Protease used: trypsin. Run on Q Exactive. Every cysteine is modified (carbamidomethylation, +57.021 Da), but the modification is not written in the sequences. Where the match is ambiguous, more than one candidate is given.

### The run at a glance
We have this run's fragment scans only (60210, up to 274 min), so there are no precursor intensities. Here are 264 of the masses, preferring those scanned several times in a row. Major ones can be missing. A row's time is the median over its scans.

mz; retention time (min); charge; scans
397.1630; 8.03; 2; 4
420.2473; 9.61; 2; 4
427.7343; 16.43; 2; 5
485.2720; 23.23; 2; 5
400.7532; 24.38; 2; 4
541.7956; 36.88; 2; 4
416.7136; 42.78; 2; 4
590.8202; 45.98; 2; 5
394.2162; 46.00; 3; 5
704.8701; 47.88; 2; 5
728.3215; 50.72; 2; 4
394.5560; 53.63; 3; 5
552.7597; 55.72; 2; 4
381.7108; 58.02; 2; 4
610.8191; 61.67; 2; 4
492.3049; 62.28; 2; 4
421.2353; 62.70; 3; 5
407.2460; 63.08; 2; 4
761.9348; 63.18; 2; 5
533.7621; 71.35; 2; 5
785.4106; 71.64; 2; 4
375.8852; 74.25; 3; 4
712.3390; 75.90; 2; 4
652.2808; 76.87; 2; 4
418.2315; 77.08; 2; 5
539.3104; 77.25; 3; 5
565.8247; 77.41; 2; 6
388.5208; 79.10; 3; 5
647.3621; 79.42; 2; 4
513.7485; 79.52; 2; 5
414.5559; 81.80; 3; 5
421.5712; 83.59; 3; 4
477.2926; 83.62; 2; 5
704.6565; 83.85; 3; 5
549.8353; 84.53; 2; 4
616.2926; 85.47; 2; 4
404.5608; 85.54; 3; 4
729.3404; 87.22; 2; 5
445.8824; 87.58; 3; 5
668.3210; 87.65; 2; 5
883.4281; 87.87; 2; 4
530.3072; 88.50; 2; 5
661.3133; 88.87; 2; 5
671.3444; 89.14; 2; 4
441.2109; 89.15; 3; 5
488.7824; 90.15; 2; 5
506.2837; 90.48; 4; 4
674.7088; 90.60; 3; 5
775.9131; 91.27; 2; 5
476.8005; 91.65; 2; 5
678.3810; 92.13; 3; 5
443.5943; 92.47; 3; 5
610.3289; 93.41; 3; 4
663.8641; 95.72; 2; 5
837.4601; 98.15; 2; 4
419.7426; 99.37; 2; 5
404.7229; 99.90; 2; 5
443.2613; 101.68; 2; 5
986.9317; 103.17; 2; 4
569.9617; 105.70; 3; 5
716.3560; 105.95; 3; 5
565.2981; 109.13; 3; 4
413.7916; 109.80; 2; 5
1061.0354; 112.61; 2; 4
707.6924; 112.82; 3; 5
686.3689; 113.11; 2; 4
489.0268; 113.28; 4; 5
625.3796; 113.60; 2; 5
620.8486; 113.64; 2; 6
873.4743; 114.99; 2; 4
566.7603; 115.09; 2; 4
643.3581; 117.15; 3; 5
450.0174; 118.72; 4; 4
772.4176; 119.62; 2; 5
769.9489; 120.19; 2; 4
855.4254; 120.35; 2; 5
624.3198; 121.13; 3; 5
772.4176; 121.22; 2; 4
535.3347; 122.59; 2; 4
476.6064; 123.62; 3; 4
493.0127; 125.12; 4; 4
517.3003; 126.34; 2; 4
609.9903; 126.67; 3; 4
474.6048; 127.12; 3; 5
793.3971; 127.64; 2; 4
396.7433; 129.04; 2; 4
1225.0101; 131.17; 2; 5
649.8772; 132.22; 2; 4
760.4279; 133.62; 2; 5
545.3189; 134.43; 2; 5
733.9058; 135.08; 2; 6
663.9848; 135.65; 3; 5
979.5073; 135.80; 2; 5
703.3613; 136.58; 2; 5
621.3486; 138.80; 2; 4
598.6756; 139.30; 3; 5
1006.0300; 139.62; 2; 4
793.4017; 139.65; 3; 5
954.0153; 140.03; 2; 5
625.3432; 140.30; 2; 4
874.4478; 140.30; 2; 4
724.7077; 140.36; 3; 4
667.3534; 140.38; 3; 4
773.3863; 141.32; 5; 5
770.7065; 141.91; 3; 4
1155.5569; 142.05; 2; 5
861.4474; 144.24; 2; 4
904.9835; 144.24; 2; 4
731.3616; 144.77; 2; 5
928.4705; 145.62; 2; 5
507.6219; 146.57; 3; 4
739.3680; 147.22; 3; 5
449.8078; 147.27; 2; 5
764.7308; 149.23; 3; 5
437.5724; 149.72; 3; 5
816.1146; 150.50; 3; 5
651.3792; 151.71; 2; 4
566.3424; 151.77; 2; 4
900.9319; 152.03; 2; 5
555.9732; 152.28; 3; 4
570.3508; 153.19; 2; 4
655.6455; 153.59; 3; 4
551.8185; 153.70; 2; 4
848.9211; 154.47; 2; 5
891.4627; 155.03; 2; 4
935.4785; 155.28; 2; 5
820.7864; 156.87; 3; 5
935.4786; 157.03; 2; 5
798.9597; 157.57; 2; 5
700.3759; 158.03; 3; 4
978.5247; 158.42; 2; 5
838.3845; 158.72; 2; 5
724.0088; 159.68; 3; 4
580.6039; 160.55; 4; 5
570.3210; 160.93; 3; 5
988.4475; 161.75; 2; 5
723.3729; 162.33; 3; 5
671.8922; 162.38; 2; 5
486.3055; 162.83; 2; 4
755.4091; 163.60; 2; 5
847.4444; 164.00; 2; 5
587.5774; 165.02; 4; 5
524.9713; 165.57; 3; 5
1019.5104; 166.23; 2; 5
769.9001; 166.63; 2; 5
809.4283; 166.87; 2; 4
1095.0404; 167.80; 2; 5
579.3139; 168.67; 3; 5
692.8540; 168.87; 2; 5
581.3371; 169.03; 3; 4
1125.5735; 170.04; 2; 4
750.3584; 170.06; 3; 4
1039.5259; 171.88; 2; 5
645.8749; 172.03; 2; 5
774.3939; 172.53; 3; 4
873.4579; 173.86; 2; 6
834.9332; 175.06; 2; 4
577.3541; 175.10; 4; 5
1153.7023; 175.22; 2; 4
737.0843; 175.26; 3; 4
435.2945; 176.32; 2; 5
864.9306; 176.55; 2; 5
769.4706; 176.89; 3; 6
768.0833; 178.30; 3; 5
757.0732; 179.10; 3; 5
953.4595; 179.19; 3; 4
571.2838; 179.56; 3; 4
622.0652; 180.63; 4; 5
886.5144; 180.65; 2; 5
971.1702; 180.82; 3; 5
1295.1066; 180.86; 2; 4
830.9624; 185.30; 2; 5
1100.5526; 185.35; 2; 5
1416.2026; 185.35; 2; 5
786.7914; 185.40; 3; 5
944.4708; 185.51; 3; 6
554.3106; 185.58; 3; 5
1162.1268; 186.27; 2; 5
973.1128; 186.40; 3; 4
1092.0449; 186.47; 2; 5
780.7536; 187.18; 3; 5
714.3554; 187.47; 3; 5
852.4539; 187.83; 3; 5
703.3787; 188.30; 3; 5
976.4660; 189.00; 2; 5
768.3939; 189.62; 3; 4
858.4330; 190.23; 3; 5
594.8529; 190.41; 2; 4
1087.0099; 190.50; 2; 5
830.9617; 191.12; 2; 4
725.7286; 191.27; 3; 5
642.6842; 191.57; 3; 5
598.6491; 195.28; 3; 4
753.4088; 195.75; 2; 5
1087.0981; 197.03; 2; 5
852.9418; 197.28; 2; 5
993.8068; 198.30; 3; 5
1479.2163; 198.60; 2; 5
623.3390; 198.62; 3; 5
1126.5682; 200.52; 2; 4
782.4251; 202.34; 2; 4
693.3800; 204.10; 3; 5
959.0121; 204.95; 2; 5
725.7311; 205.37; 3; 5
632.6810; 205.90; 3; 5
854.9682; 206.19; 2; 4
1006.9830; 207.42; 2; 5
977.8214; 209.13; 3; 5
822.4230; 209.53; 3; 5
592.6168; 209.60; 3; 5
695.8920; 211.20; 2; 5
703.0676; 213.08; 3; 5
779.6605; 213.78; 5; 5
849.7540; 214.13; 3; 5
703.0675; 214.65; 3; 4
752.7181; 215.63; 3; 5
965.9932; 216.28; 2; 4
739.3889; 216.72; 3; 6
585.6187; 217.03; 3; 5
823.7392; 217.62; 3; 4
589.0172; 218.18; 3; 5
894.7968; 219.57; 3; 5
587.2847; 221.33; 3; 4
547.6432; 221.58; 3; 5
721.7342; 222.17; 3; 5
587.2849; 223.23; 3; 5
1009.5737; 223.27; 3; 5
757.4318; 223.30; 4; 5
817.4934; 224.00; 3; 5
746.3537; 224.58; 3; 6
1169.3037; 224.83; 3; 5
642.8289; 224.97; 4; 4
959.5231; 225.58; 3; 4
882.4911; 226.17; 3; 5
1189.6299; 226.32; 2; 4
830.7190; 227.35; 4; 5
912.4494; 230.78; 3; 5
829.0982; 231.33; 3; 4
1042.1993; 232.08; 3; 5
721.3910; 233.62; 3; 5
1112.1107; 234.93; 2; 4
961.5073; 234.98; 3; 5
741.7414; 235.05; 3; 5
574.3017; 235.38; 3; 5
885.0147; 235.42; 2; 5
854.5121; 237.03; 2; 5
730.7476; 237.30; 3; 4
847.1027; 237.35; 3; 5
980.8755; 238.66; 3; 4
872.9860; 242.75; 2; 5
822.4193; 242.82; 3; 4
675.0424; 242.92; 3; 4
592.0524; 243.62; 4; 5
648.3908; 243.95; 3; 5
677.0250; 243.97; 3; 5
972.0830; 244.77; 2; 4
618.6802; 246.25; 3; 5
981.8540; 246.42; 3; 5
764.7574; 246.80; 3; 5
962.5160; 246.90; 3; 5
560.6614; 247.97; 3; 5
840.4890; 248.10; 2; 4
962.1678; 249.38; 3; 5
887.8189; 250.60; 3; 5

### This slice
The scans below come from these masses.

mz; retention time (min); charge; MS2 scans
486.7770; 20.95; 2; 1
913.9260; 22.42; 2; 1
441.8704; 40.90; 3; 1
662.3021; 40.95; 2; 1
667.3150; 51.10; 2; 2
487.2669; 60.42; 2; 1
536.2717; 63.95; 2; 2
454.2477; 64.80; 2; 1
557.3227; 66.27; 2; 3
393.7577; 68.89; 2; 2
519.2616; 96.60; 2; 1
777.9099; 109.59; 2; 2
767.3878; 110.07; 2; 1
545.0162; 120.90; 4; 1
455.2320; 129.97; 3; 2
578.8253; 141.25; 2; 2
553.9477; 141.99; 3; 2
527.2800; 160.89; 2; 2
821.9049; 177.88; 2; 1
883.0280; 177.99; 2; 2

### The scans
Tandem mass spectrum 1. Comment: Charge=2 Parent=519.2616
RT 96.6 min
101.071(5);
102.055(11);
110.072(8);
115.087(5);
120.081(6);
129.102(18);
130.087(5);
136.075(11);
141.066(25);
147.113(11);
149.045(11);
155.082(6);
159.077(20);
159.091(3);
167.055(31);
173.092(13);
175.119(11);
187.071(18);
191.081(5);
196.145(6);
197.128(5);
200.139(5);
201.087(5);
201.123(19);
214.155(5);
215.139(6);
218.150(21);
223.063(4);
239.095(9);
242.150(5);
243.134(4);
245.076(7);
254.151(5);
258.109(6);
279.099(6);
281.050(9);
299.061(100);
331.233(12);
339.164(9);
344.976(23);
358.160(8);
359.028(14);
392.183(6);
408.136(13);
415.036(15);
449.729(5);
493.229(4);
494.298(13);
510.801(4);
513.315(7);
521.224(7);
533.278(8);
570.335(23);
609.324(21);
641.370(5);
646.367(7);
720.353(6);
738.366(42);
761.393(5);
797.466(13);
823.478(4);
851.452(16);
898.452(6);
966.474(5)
Sequence: ADIEDYLAK
Estimated confidence: 99%
Labelled peaks:
* 738.366 = y(6)
* 609.324 = y(5)
* 218.150 = y(2)
* 159.077 = a(2)
* 201.123 = y(2)-NH3
* 187.071 = b(2)
* 129.102 = y(1)-H2O
* 851.452 = y(7)
* 494.298 = y(4)
* 331.233 = y(3)
* 136.075 = immonium Y
* 147.113 = y(1)
* 102.055 = immonium E
* 358.160 = internal DIE
* 521.224 = internal IEDY
* 720.353 = y(6)-H2O
* 392.183 = internal DYL
* 130.087 = y(1)-NH3
* 966.474 = y(8)
* 200.139 = y(2)-H2O

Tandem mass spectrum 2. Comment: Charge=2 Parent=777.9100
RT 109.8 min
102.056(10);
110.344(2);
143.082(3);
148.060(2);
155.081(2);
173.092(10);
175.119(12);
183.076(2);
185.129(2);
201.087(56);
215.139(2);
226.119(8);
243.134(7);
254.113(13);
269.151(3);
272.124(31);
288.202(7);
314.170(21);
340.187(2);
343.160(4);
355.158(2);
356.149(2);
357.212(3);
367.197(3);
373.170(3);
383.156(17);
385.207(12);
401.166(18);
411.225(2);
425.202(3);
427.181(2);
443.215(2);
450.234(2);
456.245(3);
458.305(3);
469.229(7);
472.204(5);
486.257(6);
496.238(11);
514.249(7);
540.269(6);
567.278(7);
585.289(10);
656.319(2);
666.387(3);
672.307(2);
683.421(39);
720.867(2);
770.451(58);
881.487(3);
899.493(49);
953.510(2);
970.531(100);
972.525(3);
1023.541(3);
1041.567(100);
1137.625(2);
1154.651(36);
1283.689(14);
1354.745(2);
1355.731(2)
Sequence: EAAELAAESPQGLLR
Estimated confidence: 50%
Alternative assignments: EAAELAAESPQGILR 50%
These differ only by I and L, which have the same mass.
Labelled peaks for the first candidate:
* 970.531 = y(9)
* 1041.567 = y(10)
* 770.451 = y(7)
* 201.087 = b(2)
* 899.493 = y(8)
* 683.421 = y(6)
* 1154.651 = y(11)
* 272.124 = b(3)
* 314.170 = internal AEL
* 401.166 = b(4)
* 383.156 = b(4)-H2O
* 1283.689 = y(12)
* 254.113 = b(3)-H2O
* 385.207 = internal AAEL
* 175.119 = y(1)
* 496.238 = b(5)-H2O
* 102.056 = a(1)
* 585.289 = b(6)
* 173.092 = a(2)
* 226.119 = internal PQ
* 514.249 = b(5)
* 288.202 = y(2)
* 567.278 = b(6)-H2O
* 243.134 = internal EL
* 486.257 = a(5)
* 458.305 = y(4)
* 143.082 = internal AA
* 666.387 = y(6)-NH3
* 881.487 = y(8)-H2O
* 373.170 = a(4)
* 953.510 = y(9)-NH3
* 656.319 = b(7)
* 1137.625 = y(11)-NH3
* 185.129 = internal LA
* 215.139 = internal EL-CO
* 183.076 = b(2)-H2O

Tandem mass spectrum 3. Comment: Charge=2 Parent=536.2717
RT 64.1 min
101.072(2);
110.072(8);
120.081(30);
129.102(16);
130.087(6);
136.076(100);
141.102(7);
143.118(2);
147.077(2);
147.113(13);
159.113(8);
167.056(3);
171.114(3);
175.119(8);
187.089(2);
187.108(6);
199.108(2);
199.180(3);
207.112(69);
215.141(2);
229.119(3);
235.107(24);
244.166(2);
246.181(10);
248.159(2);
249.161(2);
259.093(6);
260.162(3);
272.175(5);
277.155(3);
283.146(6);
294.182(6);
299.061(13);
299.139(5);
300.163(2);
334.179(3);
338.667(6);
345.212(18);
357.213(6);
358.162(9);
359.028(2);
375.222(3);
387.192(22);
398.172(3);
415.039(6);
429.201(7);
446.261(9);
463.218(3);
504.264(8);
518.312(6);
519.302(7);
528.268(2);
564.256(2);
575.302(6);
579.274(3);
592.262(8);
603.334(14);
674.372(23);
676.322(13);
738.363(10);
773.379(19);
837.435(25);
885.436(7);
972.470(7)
Sequence: AYYAVEEVK
Estimated confidence: 99%
Labelled peaks:
* 136.076 = immonium Y
* 207.112 = a(2)
* 837.435 = y(7)
* 235.107 = b(2)
* 674.372 = y(6)
* 129.102 = y(1)-H2O
* 603.334 = y(5)
* 147.113 = y(1)
* 246.181 = y(2)
* 358.162 = internal VEE
* 504.264 = y(4)
* 429.201 = internal AVEE
* 259.093 = internal EE
* 357.213 = y(3)-H2O
* 130.087 = y(1)-NH3
* 334.179 = internal YAV
* 463.218 = internal YAVE
* 375.222 = y(3)
* 398.172 = b(3)
* 229.119 = internal VE
* 171.114 = internal AV
* 143.118 = internal AV-CO

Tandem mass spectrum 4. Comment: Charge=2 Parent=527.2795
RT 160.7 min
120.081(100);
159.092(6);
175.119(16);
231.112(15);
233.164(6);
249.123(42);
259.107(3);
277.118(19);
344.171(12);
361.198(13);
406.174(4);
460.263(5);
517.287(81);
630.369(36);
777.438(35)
Sequence: EFFLGVWR
Estimated confidence: 99%
Labelled peaks:
* 120.081 = immonium F
* 517.287 = y(4)
* 249.123 = a(2)
* 630.369 = y(5)
* 777.438 = y(6)
* 277.118 = b(2)
* 175.119 = y(1)
* 361.198 = y(2)
* 344.171 = y(2)-NH3
* 159.092 = immonium W
* 460.263 = y(3)
* 406.174 = b(3)-H2O
* 259.107 = b(2)-H2O

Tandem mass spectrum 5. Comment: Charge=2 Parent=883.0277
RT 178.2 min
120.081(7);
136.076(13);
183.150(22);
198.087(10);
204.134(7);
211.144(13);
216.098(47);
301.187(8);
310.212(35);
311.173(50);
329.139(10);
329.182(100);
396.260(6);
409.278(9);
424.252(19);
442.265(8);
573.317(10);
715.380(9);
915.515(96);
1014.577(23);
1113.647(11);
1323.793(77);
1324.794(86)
Sequence: QSLLPLVVPINTETLK
Estimated confidence: 90%
Labelled peaks:
* 329.182 = b(3)
* 915.515 = y(8)
* 1324.794 = y(12) isotope
* 1323.793 = y(12)
* 311.173 = b(3)-H2O
* 216.098 = b(2)
* 310.212 = internal PLV
* 1014.577 = y(9)
* 183.150 = internal LP-CO
* 424.252 = b(4)-H2O
* 211.144 = internal LP
* 1113.647 = y(10)
* 198.087 = b(2)-H2O
* 573.317 = y(5)-H2O
* 409.278 = internal PLVV
* 442.265 = b(4)
* 301.187 = a(3)

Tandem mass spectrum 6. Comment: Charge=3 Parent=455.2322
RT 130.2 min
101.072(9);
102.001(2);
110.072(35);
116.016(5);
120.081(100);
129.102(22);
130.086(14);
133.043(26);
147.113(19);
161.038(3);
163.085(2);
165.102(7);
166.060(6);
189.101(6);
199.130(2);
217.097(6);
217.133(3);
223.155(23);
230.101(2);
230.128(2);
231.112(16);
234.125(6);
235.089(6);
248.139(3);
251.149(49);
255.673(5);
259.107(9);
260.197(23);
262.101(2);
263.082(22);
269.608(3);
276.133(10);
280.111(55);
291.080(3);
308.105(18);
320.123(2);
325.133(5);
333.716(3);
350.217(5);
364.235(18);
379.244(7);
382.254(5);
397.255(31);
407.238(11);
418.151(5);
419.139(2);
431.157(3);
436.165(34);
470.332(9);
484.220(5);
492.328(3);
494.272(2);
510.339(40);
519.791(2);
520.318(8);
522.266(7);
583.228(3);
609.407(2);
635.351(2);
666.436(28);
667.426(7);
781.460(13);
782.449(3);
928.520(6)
Sequence: CFQFDGVLHIK
Estimated confidence: 99%
Labelled peaks:
* 120.081 = immonium F
* 280.111 = a(2)
* 251.149 = internal LH
* 510.339 = y(4)
* 110.072 = immonium H
* 436.165 = b(3)
* 397.255 = y(3)
* 133.043 = a(1)
* 260.197 = y(2)
* 223.155 = internal LH-CO
* 129.102 = y(1)-H2O
* 147.113 = y(1)
* 364.235 = internal LHI
* 308.105 = b(2)
* 130.086 = y(1)-NH3
* 781.460 = y(7)
* 407.238 = internal GVLH
* 276.133 = internal FQ
* 101.072 = immonium Q
* 379.244 = y(3)-H2O
* 928.520 = y(8)
* 418.151 = b(3)-H2O
* 255.673 = y(4)^2
* 350.217 = internal VLH
* 248.139 = internal FQ-CO
* 583.228 = b(4)
* 333.716 = y(6)^2
* 492.328 = y(4)-H2O
* 609.407 = y(5)
* 199.130 = y(3)^2
* 519.791 = y(9)-H2O^2
* 419.139 = b(3)-NH3
* 320.123 = internal FDG

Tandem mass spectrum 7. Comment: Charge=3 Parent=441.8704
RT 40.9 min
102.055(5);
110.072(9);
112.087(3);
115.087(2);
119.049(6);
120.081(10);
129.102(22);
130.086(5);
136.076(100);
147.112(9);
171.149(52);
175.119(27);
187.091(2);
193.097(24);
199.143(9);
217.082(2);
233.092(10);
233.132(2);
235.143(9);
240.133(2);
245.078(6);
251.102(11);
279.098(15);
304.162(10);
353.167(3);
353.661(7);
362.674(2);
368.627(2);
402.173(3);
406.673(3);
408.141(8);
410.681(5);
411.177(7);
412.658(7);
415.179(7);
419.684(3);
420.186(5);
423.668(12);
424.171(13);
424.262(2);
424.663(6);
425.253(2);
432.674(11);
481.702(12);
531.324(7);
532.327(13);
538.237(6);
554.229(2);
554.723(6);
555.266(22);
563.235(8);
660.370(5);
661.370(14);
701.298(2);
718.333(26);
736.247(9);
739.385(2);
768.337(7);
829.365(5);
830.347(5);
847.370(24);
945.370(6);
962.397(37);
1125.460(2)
Sequence: VVYDEYNHER
Estimated confidence: 99%
Labelled peaks:
* 136.076 = immonium Y
* 171.149 = a(2)
* 962.397 = y(7)
* 175.119 = y(1)
* 718.333 = y(5)
* 847.370 = y(6)
* 555.266 = y(4)
* 279.098 = internal YD
* 481.702 = y(7)^2
* 251.102 = internal YD-CO
* 304.162 = y(2)
* 110.072 = immonium H
* 199.143 = b(2)
* 408.141 = internal YDE
* 563.235 = y(8)^2
* 415.179 = y(6)-H2O^2
* 245.078 = internal DE
* 554.723 = y(8)-NH3^2
* 945.370 = y(7)-NH3
* 538.237 = y(4)-NH3
* 829.365 = y(6)-H2O
* 830.347 = y(6)-NH3
* 102.055 = immonium E
* 112.087 = immonium R-NH3
* 1125.460 = y(8)
* 217.082 = internal DE-CO
* 554.229 = y(8)-H2O^2
* 701.298 = y(5)-NH3

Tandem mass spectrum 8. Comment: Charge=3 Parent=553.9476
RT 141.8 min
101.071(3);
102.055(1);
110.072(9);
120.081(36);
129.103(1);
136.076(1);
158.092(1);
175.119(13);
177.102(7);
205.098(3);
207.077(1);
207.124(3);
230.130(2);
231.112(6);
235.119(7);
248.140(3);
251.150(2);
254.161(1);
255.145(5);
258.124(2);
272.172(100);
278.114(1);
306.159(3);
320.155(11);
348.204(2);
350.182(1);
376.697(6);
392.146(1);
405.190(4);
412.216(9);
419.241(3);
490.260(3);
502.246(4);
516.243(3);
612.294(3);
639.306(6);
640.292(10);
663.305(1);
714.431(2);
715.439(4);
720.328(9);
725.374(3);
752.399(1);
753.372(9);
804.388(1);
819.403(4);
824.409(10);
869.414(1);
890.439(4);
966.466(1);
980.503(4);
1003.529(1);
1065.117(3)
Sequence: QFFPHLAVGFEDPR
Estimated confidence: 99%
Labelled peaks:
* 272.172 = y(2)
* 120.081 = immonium F
* 175.119 = y(1)
* 320.155 = b(5)-H2O^2
* 824.409 = b(7)-NH3
* 640.292 = b(5)-NH3
* 110.072 = immonium H
* 753.372 = b(6)-NH3
* 412.216 = b(7)-H2O^2
* 720.328 = y(6)
* 177.102 = internal GF-CO
* 235.119 = internal PH
* 376.697 = b(6)-H2O^2
* 639.306 = b(5)-H2O
* 255.145 = y(2)-NH3
* 890.439 = y(8)
* 819.403 = y(7)
* 980.503 = b(9)-NH3
* 405.190 = b(3)-H2O
* 502.246 = b(4)-H2O
* 101.071 = a(1)
* 248.140 = a(2)
* 207.124 = internal PH-CO
* 516.243 = y(4)
* 490.260 = b(9)-H2O^2
* 205.098 = internal GF
* 419.241 = internal PHLA
* 348.204 = internal PHL
* 258.124 = b(2)-H2O
* 251.150 = internal HL
* 392.146 = internal FED
* 1003.529 = y(9)
* 158.092 = y(1)-NH3
* 663.305 = y(5)
* 254.161 = y(2)-H2O
* 102.055 = immonium E
* 752.399 = b(6)-H2O

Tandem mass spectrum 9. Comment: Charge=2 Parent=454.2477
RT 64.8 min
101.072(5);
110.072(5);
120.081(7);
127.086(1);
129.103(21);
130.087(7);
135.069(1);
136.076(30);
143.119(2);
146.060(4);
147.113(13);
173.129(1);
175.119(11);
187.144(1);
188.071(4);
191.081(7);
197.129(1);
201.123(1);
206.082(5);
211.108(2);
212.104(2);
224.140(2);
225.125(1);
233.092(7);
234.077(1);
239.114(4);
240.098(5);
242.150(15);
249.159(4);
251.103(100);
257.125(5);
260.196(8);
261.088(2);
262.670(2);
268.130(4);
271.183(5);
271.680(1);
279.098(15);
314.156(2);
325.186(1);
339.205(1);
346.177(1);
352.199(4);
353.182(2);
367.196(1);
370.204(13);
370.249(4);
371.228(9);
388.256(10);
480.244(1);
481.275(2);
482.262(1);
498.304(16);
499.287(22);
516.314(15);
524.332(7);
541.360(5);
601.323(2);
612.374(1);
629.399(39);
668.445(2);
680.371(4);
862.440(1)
Sequence: DYIQQLK
Estimated confidence: 98%
Labelled peaks:
* 251.103 = a(2)
* 629.399 = y(5)
* 136.076 = immonium Y
* 499.287 = y(4)-NH3
* 129.103 = y(1)-H2O
* 498.304 = y(4)-H2O
* 242.150 = internal IQ
* 516.314 = y(4)
* 279.098 = b(2)
* 147.113 = y(1)
* 388.256 = y(3)
* 371.228 = y(3)-NH3
* 260.196 = y(2)
* 130.087 = y(1)-NH3
* 257.125 = internal QQ
* 101.072 = immonium Q
* 370.249 = y(3)-H2O
* 261.088 = b(2)-H2O
* 612.374 = y(5)-NH3

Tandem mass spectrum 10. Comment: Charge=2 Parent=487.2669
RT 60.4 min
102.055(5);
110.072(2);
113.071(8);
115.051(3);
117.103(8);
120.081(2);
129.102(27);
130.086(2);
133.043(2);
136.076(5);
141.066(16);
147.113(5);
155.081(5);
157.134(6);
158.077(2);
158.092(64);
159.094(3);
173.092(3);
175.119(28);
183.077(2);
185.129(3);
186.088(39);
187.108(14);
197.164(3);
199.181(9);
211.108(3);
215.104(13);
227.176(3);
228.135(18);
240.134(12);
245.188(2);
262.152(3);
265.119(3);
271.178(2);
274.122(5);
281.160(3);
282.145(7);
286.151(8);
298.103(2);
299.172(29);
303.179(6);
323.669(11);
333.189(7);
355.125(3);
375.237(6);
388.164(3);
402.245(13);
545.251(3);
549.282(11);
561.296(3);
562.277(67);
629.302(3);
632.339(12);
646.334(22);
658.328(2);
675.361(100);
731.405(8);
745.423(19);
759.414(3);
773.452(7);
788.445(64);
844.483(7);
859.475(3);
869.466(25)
Sequence: NALLCVQR
Estimated confidence: 99%
Labelled peaks:
* 675.361 = y(5)
* 562.277 = y(4)
* 158.092 = a(2)
* 788.445 = y(6)
* 186.088 = b(2)
* 299.172 = b(3)
* 175.119 = y(1)
* 228.135 = internal VQ
* 402.245 = y(3)
* 199.181 = internal LL-CO
* 286.151 = y(2)-NH3
* 282.145 = b(3)-NH3
* 157.134 = internal AL-CO
* 303.179 = y(2)
* 274.122 = internal LC
* 159.094 = a(2) isotope
* 185.129 = internal AL
* 227.176 = internal LL
* 281.160 = b(3)-H2O
* 859.475 = y(7)
* 388.164 = internal CVQ
* 545.251 = y(4)-NH3
* 133.043 = immonium C(cam)
* 271.178 = a(3)
* 658.328 = y(5)-NH3

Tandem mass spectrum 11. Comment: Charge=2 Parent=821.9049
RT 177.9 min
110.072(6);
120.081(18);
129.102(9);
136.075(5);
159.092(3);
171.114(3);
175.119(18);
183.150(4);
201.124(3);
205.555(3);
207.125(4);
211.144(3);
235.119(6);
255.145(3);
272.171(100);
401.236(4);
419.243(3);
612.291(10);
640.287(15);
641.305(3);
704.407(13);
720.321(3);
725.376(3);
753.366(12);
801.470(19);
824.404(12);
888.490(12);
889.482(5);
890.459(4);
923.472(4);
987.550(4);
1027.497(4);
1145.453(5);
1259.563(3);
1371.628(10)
Against scan 8, this peptide measures about 17.03 Da lighter. The peaks in common include scan 8's y(1), y(2) and y(6).
Sequence: [Gln->pyro-Glu]-QFFPHLAVGFEDPR
Estimated confidence: 90%
Labelled peaks:
* 272.171 = y(2)
* 120.081 = immonium F
* 175.119 = y(1)
* 640.287 = b(5)
* 824.404 = b(7)
* 753.366 = b(6)
* 612.291 = a(5)
* 1371.628 = b(12)
* 235.119 = internal PH
* 110.072 = immonium H
* 923.472 = b(8)
* 720.321 = y(6)
* 255.145 = y(2)-NH3
* 725.376 = a(6)
* 171.114 = internal AV

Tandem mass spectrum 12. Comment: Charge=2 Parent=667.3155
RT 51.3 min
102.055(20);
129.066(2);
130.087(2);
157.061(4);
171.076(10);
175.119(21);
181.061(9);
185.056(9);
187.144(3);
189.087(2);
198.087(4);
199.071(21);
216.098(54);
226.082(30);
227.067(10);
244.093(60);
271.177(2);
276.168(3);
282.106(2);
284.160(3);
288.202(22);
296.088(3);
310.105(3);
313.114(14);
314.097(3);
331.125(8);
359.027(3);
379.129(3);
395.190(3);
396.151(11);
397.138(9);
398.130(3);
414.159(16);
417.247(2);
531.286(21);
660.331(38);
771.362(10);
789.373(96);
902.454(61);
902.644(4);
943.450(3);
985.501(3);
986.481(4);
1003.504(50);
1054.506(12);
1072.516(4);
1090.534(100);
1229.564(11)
Sequence: NESTIEENEIR
Estimated confidence: 99%
Labelled peaks:
* 1090.534 = y(9)
* 789.373 = y(6)
* 902.454 = y(7)
* 244.093 = b(2)
* 216.098 = a(2)
* 1003.504 = y(8)
* 660.331 = y(5)
* 226.082 = b(2)-H2O
* 288.202 = y(2)
* 175.119 = y(1)
* 531.286 = y(4)
* 102.055 = immonium E
* 414.159 = b(4)-H2O
* 313.114 = b(3)-H2O
* 771.362 = y(6)-H2O
* 227.067 = b(2)-NH3
* 171.076 = internal ST-H2O
* 331.125 = b(3)
* 1072.516 = y(9)-H2O
* 986.481 = y(8)-NH3
* 314.097 = b(3)-NH3
* 985.501 = y(8)-H2O
* 395.190 = y(6)^2
* 189.087 = internal ST
* 417.247 = y(3)
* 271.177 = y(2)-NH3

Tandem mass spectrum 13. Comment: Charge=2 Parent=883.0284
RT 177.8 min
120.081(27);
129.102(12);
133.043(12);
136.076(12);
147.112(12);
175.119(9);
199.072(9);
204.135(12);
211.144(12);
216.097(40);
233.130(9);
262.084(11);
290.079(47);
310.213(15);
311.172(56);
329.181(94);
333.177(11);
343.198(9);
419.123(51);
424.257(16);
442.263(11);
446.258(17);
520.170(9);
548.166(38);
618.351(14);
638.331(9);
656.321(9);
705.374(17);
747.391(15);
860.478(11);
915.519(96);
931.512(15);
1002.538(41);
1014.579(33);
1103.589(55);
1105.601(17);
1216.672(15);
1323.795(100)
Same precursor as scan 5 and at about the same time. Shared peaks include that scan's b(2), b(3), b(4), y(8), y(9) and y(12).
Sequence: QSLLPLVVPINTETLK
Estimated confidence: 90%
Labelled peaks:
* 1323.795 = y(12)
* 915.519 = y(8)
* 329.181 = b(3)
* 311.172 = b(3)-H2O
* 216.097 = b(2)
* 1014.579 = y(9)
* 705.374 = y(6)
* 424.257 = b(4)-H2O
* 310.213 = internal PLV
* 147.112 = y(1)
* 129.102 = y(1)-H2O
* 211.144 = internal LP
* 442.263 = b(4)
* 199.072 = b(2)-NH3
* 656.321 = internal PINTET

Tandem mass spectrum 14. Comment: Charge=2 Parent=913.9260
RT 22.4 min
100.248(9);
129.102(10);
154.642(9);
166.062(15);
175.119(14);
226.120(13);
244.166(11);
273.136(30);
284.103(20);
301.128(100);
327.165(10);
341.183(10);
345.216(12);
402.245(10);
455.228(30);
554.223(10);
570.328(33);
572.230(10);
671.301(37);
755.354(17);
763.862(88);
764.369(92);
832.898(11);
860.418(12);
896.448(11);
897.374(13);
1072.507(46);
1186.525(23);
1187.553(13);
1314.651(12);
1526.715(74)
Sequence: YHPDKNPN[Deamidated]NEEANKR
Estimated confidence: 85%
Alternative assignments: something else 15%
Labelled peaks:
* 301.128 = b(2)
* 764.369 = y(13)^2 isotope
* 763.862 = y(13)^2
* 1526.715 = y(13)
* 1072.507 = y(9)
* 273.136 = a(2)
* 755.354 = b(6)
* 175.119 = y(1)
* 860.418 = y(7)
* 1314.651 = y(11)
* 341.183 = internal PDK

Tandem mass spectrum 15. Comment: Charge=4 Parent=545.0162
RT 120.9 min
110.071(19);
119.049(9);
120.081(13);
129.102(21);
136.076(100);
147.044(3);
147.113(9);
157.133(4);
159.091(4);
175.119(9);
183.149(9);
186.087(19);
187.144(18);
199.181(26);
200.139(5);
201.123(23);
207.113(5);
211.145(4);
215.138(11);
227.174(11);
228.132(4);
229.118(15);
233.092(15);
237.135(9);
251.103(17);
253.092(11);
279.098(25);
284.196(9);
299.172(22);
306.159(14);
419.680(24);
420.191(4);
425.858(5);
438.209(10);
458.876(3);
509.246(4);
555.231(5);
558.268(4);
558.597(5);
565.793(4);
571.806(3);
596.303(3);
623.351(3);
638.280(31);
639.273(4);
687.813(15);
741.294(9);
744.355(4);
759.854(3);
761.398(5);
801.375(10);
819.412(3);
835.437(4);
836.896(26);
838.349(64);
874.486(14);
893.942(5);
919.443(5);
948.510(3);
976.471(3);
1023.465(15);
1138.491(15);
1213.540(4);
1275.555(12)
Sequence: not identified

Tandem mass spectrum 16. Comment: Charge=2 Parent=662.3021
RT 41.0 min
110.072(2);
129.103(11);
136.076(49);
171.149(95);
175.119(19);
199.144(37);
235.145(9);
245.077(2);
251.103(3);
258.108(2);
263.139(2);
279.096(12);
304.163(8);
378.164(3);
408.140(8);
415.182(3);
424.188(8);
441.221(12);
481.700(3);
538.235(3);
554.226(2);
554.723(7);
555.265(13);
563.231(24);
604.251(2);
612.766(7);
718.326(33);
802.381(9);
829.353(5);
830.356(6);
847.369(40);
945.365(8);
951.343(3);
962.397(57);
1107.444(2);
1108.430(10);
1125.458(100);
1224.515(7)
Same neutral mass as scan 7, at another charge and at about the same time. Shared peaks include scan 7's y(2), y(4), y(5), y(6), y(7), y(7)^2, y(8) and y(8)^2.
Sequence: VVYDEYNHER
Estimated confidence: 99%
Labelled peaks:
* 1125.458 = y(8)
* 171.149 = a(2)
* 962.397 = y(7)
* 136.076 = immonium Y
* 847.369 = y(6)
* 199.144 = b(2)
* 718.326 = y(5)
* 563.231 = y(8)^2
* 175.119 = y(1)
* 555.265 = y(4)
* 279.096 = internal YD
* 441.221 = y(3)
* 1108.430 = y(8)-NH3
* 235.145 = internal VY-CO
* 424.188 = y(6)^2
* 408.140 = internal YDE
* 304.163 = y(2)
* 945.365 = y(7)-NH3
* 554.723 = y(8)-NH3^2
* 612.766 = y(9)^2
* 829.353 = y(6)-H2O
* 538.235 = y(4)-NH3
* 481.700 = y(7)^2
* 415.182 = y(6)-H2O^2
* 251.103 = internal YD-CO
* 378.164 = internal VYD
* 1107.444 = y(8)-H2O
* 263.139 = internal VY
* 110.072 = immonium H
* 245.077 = internal DE
* 604.251 = y(9)-NH3^2
* 554.226 = y(8)-H2O^2

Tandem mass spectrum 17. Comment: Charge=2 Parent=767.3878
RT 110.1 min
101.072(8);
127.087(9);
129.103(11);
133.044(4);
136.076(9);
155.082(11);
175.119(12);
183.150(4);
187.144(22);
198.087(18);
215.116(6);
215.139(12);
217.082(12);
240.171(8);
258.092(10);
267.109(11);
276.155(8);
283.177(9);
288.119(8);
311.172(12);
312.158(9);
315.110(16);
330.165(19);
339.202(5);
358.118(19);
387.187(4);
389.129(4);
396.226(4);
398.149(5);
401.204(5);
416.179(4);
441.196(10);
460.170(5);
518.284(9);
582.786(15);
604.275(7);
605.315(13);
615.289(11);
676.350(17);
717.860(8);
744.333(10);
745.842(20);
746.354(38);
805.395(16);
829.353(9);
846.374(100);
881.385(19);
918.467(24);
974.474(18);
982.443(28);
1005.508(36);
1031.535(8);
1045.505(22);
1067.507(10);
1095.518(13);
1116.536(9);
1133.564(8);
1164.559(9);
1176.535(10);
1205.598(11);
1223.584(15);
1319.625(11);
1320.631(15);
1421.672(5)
Sequence: ITDAQSLEASLEEK
Estimated confidence: 99%
Labelled peaks:
* 1005.508 = y(9)
* 918.467 = y(8)
* 187.144 = a(2)
* 330.165 = b(3)
* 676.350 = y(6)
* 805.395 = y(7)
* 1320.631 = y(12) isotope
* 605.315 = y(5)
* 215.139 = b(2)
* 1319.625 = y(12)
* 129.103 = y(1)-H2O
* 312.158 = b(3)-H2O
* 518.284 = y(4)
* 1116.536 = y(10)-NH3
* 1133.564 = y(10)
* 288.119 = internal TDA
* 101.072 = immonium Q
* 276.155 = y(2)
* 401.204 = b(4)
* 387.187 = y(3)-H2O
* 416.179 = internal TDAQ

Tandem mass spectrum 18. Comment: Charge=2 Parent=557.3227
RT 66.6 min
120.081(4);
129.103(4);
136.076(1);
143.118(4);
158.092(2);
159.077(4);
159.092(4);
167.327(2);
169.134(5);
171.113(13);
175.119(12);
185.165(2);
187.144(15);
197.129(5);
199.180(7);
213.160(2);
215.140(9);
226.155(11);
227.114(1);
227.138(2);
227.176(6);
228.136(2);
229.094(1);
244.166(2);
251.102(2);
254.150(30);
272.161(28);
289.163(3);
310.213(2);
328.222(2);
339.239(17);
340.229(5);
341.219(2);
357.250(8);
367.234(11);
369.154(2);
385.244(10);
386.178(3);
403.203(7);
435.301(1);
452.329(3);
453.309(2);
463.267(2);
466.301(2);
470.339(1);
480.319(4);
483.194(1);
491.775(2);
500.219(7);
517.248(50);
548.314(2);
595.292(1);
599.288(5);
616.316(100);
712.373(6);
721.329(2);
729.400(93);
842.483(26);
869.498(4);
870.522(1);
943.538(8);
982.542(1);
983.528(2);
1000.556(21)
Sequence: LGTLLVNNNR
Estimated confidence: 99%
Labelled peaks:
* 616.316 = y(5)
* 729.400 = y(6)
* 517.248 = y(4)
* 254.150 = b(3)-H2O
* 272.161 = b(3)
* 842.483 = y(7)
* 1000.556 = y(9)
* 187.144 = internal TL-CO
* 171.113 = b(2)
* 175.119 = y(1)
* 367.234 = b(4)-H2O
* 385.244 = b(4)
* 215.140 = internal TL
* 357.250 = a(4)
* 943.538 = y(8)
* 500.219 = y(4)-NH3
* 403.203 = y(3)
* 199.180 = internal LL-CO
* 227.176 = internal LL
* 712.373 = y(6)-NH3
* 197.129 = internal TL-H2O
* 599.288 = y(5)-NH3
* 143.118 = a(2)
* 159.077 = internal GT
* 480.319 = b(5)-H2O
* 386.178 = y(3)-NH3
* 289.163 = y(2)
* 244.166 = a(3)
* 983.528 = y(9)-NH3
* 328.222 = internal TLL
* 463.267 = y(8)-H2O^2
* 491.775 = y(9)-H2O^2
* 213.160 = internal LV
* 310.213 = internal TLL-H2O
* 158.092 = y(1)-NH3
* 185.165 = internal LV-CO
* 548.314 = precursor-H2O^2
* 982.542 = y(9)-H2O
* 229.094 = internal NN

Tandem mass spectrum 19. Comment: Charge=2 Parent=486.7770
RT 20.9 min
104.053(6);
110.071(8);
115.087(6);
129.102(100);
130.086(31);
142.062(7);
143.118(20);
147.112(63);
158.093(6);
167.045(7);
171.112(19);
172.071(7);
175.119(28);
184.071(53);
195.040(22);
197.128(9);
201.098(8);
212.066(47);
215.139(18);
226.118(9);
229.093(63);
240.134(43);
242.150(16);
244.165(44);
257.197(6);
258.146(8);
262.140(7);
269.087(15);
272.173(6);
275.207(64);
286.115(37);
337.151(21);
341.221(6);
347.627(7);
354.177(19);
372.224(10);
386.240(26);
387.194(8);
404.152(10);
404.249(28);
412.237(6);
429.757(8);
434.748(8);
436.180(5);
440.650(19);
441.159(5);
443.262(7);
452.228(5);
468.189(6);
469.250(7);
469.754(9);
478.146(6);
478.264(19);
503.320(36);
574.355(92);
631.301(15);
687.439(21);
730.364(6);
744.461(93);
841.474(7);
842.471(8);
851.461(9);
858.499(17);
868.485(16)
Sequence: NNGLAVEKK
Estimated confidence: 99%
Labelled peaks:
* 129.102 = y(1)-H2O
* 744.461 = y(7)
* 574.355 = y(5)
* 275.207 = y(2)
* 147.112 = y(1)
* 229.093 = b(2)
* 212.066 = b(2)-NH3
* 240.134 = internal EK-H2O
* 286.115 = b(3)
* 503.320 = y(4)
* 130.086 = y(1)-NH3
* 404.249 = y(3)
* 386.240 = y(3)-H2O
* 687.439 = y(6)
* 143.118 = internal GL-CO
* 171.112 = internal GL
* 478.264 = precursor-NH3^2
* 858.499 = y(8)
* 242.150 = internal GLA
* 269.087 = b(3)-NH3
* 258.146 = internal EK
* 429.757 = y(8)^2
* 201.098 = a(2)
* 172.071 = internal NG
* 841.474 = y(8)-NH3
* 257.197 = y(2)-H2O
* 452.228 = b(5)-H2O

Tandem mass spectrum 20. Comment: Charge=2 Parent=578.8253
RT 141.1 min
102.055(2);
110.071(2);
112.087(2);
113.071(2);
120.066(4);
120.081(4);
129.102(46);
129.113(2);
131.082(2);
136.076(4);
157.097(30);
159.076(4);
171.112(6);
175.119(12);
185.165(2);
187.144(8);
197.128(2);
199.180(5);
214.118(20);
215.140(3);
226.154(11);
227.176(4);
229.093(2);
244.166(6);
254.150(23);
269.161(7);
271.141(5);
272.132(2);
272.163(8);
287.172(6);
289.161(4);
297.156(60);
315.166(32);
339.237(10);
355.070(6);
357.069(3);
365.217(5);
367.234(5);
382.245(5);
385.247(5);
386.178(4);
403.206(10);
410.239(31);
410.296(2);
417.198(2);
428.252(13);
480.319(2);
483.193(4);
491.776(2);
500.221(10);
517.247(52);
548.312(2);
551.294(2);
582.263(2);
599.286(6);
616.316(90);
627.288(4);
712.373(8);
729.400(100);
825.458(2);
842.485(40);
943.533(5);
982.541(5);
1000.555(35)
Relative to scan 18, the neutral mass is about 43.01 Da heavier. Shared peaks include that scan's y(2), y(3), y(4), y(5), y(6), y(7), y(8) and y(9). Shifted by that mass: that scan's b(2) to 214.118, b(3) to 315.166, b(4) to 428.252.
Sequence: [Carbamyl]-LGTLLVNNNR
Estimated confidence: 90%
Labelled peaks:
* 729.400 = y(6)
* 616.316 = y(5)
* 297.156 = b(3)-H2O
* 517.247 = y(4)
* 129.102 = a(1)
* 842.485 = y(7)
* 1000.555 = y(9)
* 315.166 = b(3)
* 410.239 = b(4)-H2O
* 157.097 = b(1)
* 214.118 = b(2)
* 428.252 = b(4)
* 175.119 = y(1)
* 500.221 = y(4)-NH3
* 403.206 = y(3)
* 187.144 = internal TL-CO
* 712.373 = y(6)-NH3
* 599.286 = y(5)-NH3
* 287.172 = a(3)
* 943.533 = y(8)
* 982.541 = b(9)
* 199.180 = internal LL-CO
* 385.247 = internal GTLL
* 289.161 = y(2)
* 159.076 = internal GT
* 386.178 = y(3)-NH3
* 227.176 = internal LL
* 215.140 = internal TL
* 131.082 = internal GT-CO
* 197.128 = internal TL-H2O
* 272.132 = y(2)-NH3
* 491.776 = y(9)-H2O^2
* 229.093 = internal NN
* 825.458 = y(7)-NH3
* 129.113 = immonium R
* 112.087 = immonium R-NH3

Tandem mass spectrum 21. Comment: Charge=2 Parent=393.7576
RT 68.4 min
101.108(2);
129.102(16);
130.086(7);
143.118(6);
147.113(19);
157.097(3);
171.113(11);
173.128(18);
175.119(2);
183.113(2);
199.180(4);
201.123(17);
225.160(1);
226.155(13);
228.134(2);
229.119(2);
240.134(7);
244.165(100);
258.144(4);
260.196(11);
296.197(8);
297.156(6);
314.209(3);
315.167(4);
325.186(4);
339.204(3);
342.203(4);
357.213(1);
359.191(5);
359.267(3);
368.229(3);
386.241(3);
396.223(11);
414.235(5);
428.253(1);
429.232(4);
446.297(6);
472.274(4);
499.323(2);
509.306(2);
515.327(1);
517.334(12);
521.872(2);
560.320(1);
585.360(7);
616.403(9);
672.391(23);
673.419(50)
Sequence: IGVASVIK
Estimated confidence: 99%
Labelled peaks:
* 673.419 = y(7)
* 147.113 = y(1)
* 129.102 = y(1)-H2O
* 517.334 = y(5)
* 260.196 = y(2)
* 171.113 = b(2)
* 616.403 = y(6)
* 240.134 = internal VAS-H2O
* 130.086 = y(1)-NH3
* 446.297 = y(4)
* 143.118 = a(2)
* 258.144 = internal VAS
* 315.167 = internal GVAS
* 359.267 = y(3)
* 509.306 = b(6)-H2O
* 228.134 = internal GVA
* 101.108 = immonium K
* 499.323 = y(5)-H2O
* 357.213 = internal VASV
* 428.253 = b(5)

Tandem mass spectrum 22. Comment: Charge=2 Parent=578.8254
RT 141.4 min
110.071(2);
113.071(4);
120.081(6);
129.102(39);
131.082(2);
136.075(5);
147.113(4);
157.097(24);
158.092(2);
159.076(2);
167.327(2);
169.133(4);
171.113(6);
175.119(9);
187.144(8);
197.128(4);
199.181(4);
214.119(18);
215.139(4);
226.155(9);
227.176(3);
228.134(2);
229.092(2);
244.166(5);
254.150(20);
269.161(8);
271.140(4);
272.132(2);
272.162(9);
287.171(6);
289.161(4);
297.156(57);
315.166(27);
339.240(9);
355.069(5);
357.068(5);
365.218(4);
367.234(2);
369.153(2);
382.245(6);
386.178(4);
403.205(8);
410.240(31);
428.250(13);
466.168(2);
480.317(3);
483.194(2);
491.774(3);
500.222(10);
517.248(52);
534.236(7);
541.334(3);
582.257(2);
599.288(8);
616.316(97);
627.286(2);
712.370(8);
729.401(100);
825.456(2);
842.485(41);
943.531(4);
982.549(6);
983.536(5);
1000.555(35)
Same precursor as scan 20 and at about the same time. Recurring here: scan 20's y(2), y(3), y(4), y(5), y(6), y(7), y(8) and y(9).
Sequence: [Carbamyl]-LGTLLVNNNR
Estimated confidence: 90%
Labelled peaks:
* 729.401 = y(6)
* 616.316 = y(5)
* 297.156 = b(3)-H2O
* 517.248 = y(4)
* 842.485 = y(7)
* 129.102 = a(1)
* 1000.555 = y(9)
* 410.240 = b(4)-H2O
* 315.166 = b(3)
* 157.097 = b(1)
* 254.150 = internal GTL-H2O
* 214.119 = b(2)
* 428.250 = b(4)
* 500.222 = y(4)-NH3
* 175.119 = y(1)
* 272.162 = internal GTL
* 403.205 = y(3)
* 187.144 = internal TL-CO
* 599.288 = y(5)-NH3
* 712.370 = y(6)-NH3
* 287.171 = a(3)
* 983.536 = y(9)-NH3
* 197.128 = internal TL-H2O
* 199.181 = internal LL-CO
* 386.178 = y(3)-NH3
* 289.161 = y(2)
* 943.531 = y(8)
* 215.139 = internal TL
* 541.334 = b(5)
* 227.176 = internal LL
* 491.774 = y(9)-H2O^2
* 825.456 = y(7)-NH3
* 131.082 = internal GT-CO
* 159.076 = internal GT
* 229.092 = internal NN
* 272.132 = y(2)-NH3
* 158.092 = y(1)-NH3

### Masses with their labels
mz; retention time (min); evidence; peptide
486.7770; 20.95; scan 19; NNGLAVEKK
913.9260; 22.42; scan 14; YHPDKNPN[Deamidated]NEEANKR
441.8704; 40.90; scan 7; VVYDEYNHER
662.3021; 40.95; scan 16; VVYDEYNHER
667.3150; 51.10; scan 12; NESTIEENEIR
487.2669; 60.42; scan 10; NALLCVQR
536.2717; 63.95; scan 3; AYYAVEEVK
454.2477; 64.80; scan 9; DYIQQLK
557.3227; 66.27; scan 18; LGTLLVNNNR
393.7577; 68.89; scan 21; IGVASVIK
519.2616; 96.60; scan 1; ADIEDYLAK
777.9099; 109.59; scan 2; EAAELAAESPQGLLR (I or L uncertain)
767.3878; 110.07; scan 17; ITDAQSLEASLEEK
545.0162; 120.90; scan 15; not assigned
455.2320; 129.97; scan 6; CFQFDGVLHIK
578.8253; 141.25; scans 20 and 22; [Carbamyl]-LGTLLVNNNR
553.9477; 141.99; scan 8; QFFPHLAVGFEDPR
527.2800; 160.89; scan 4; EFFLGVWR
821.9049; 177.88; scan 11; [Gln->pyro-Glu]-QFFPHLAVGFEDPR
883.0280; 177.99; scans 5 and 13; QSLLPLVVPINTETLK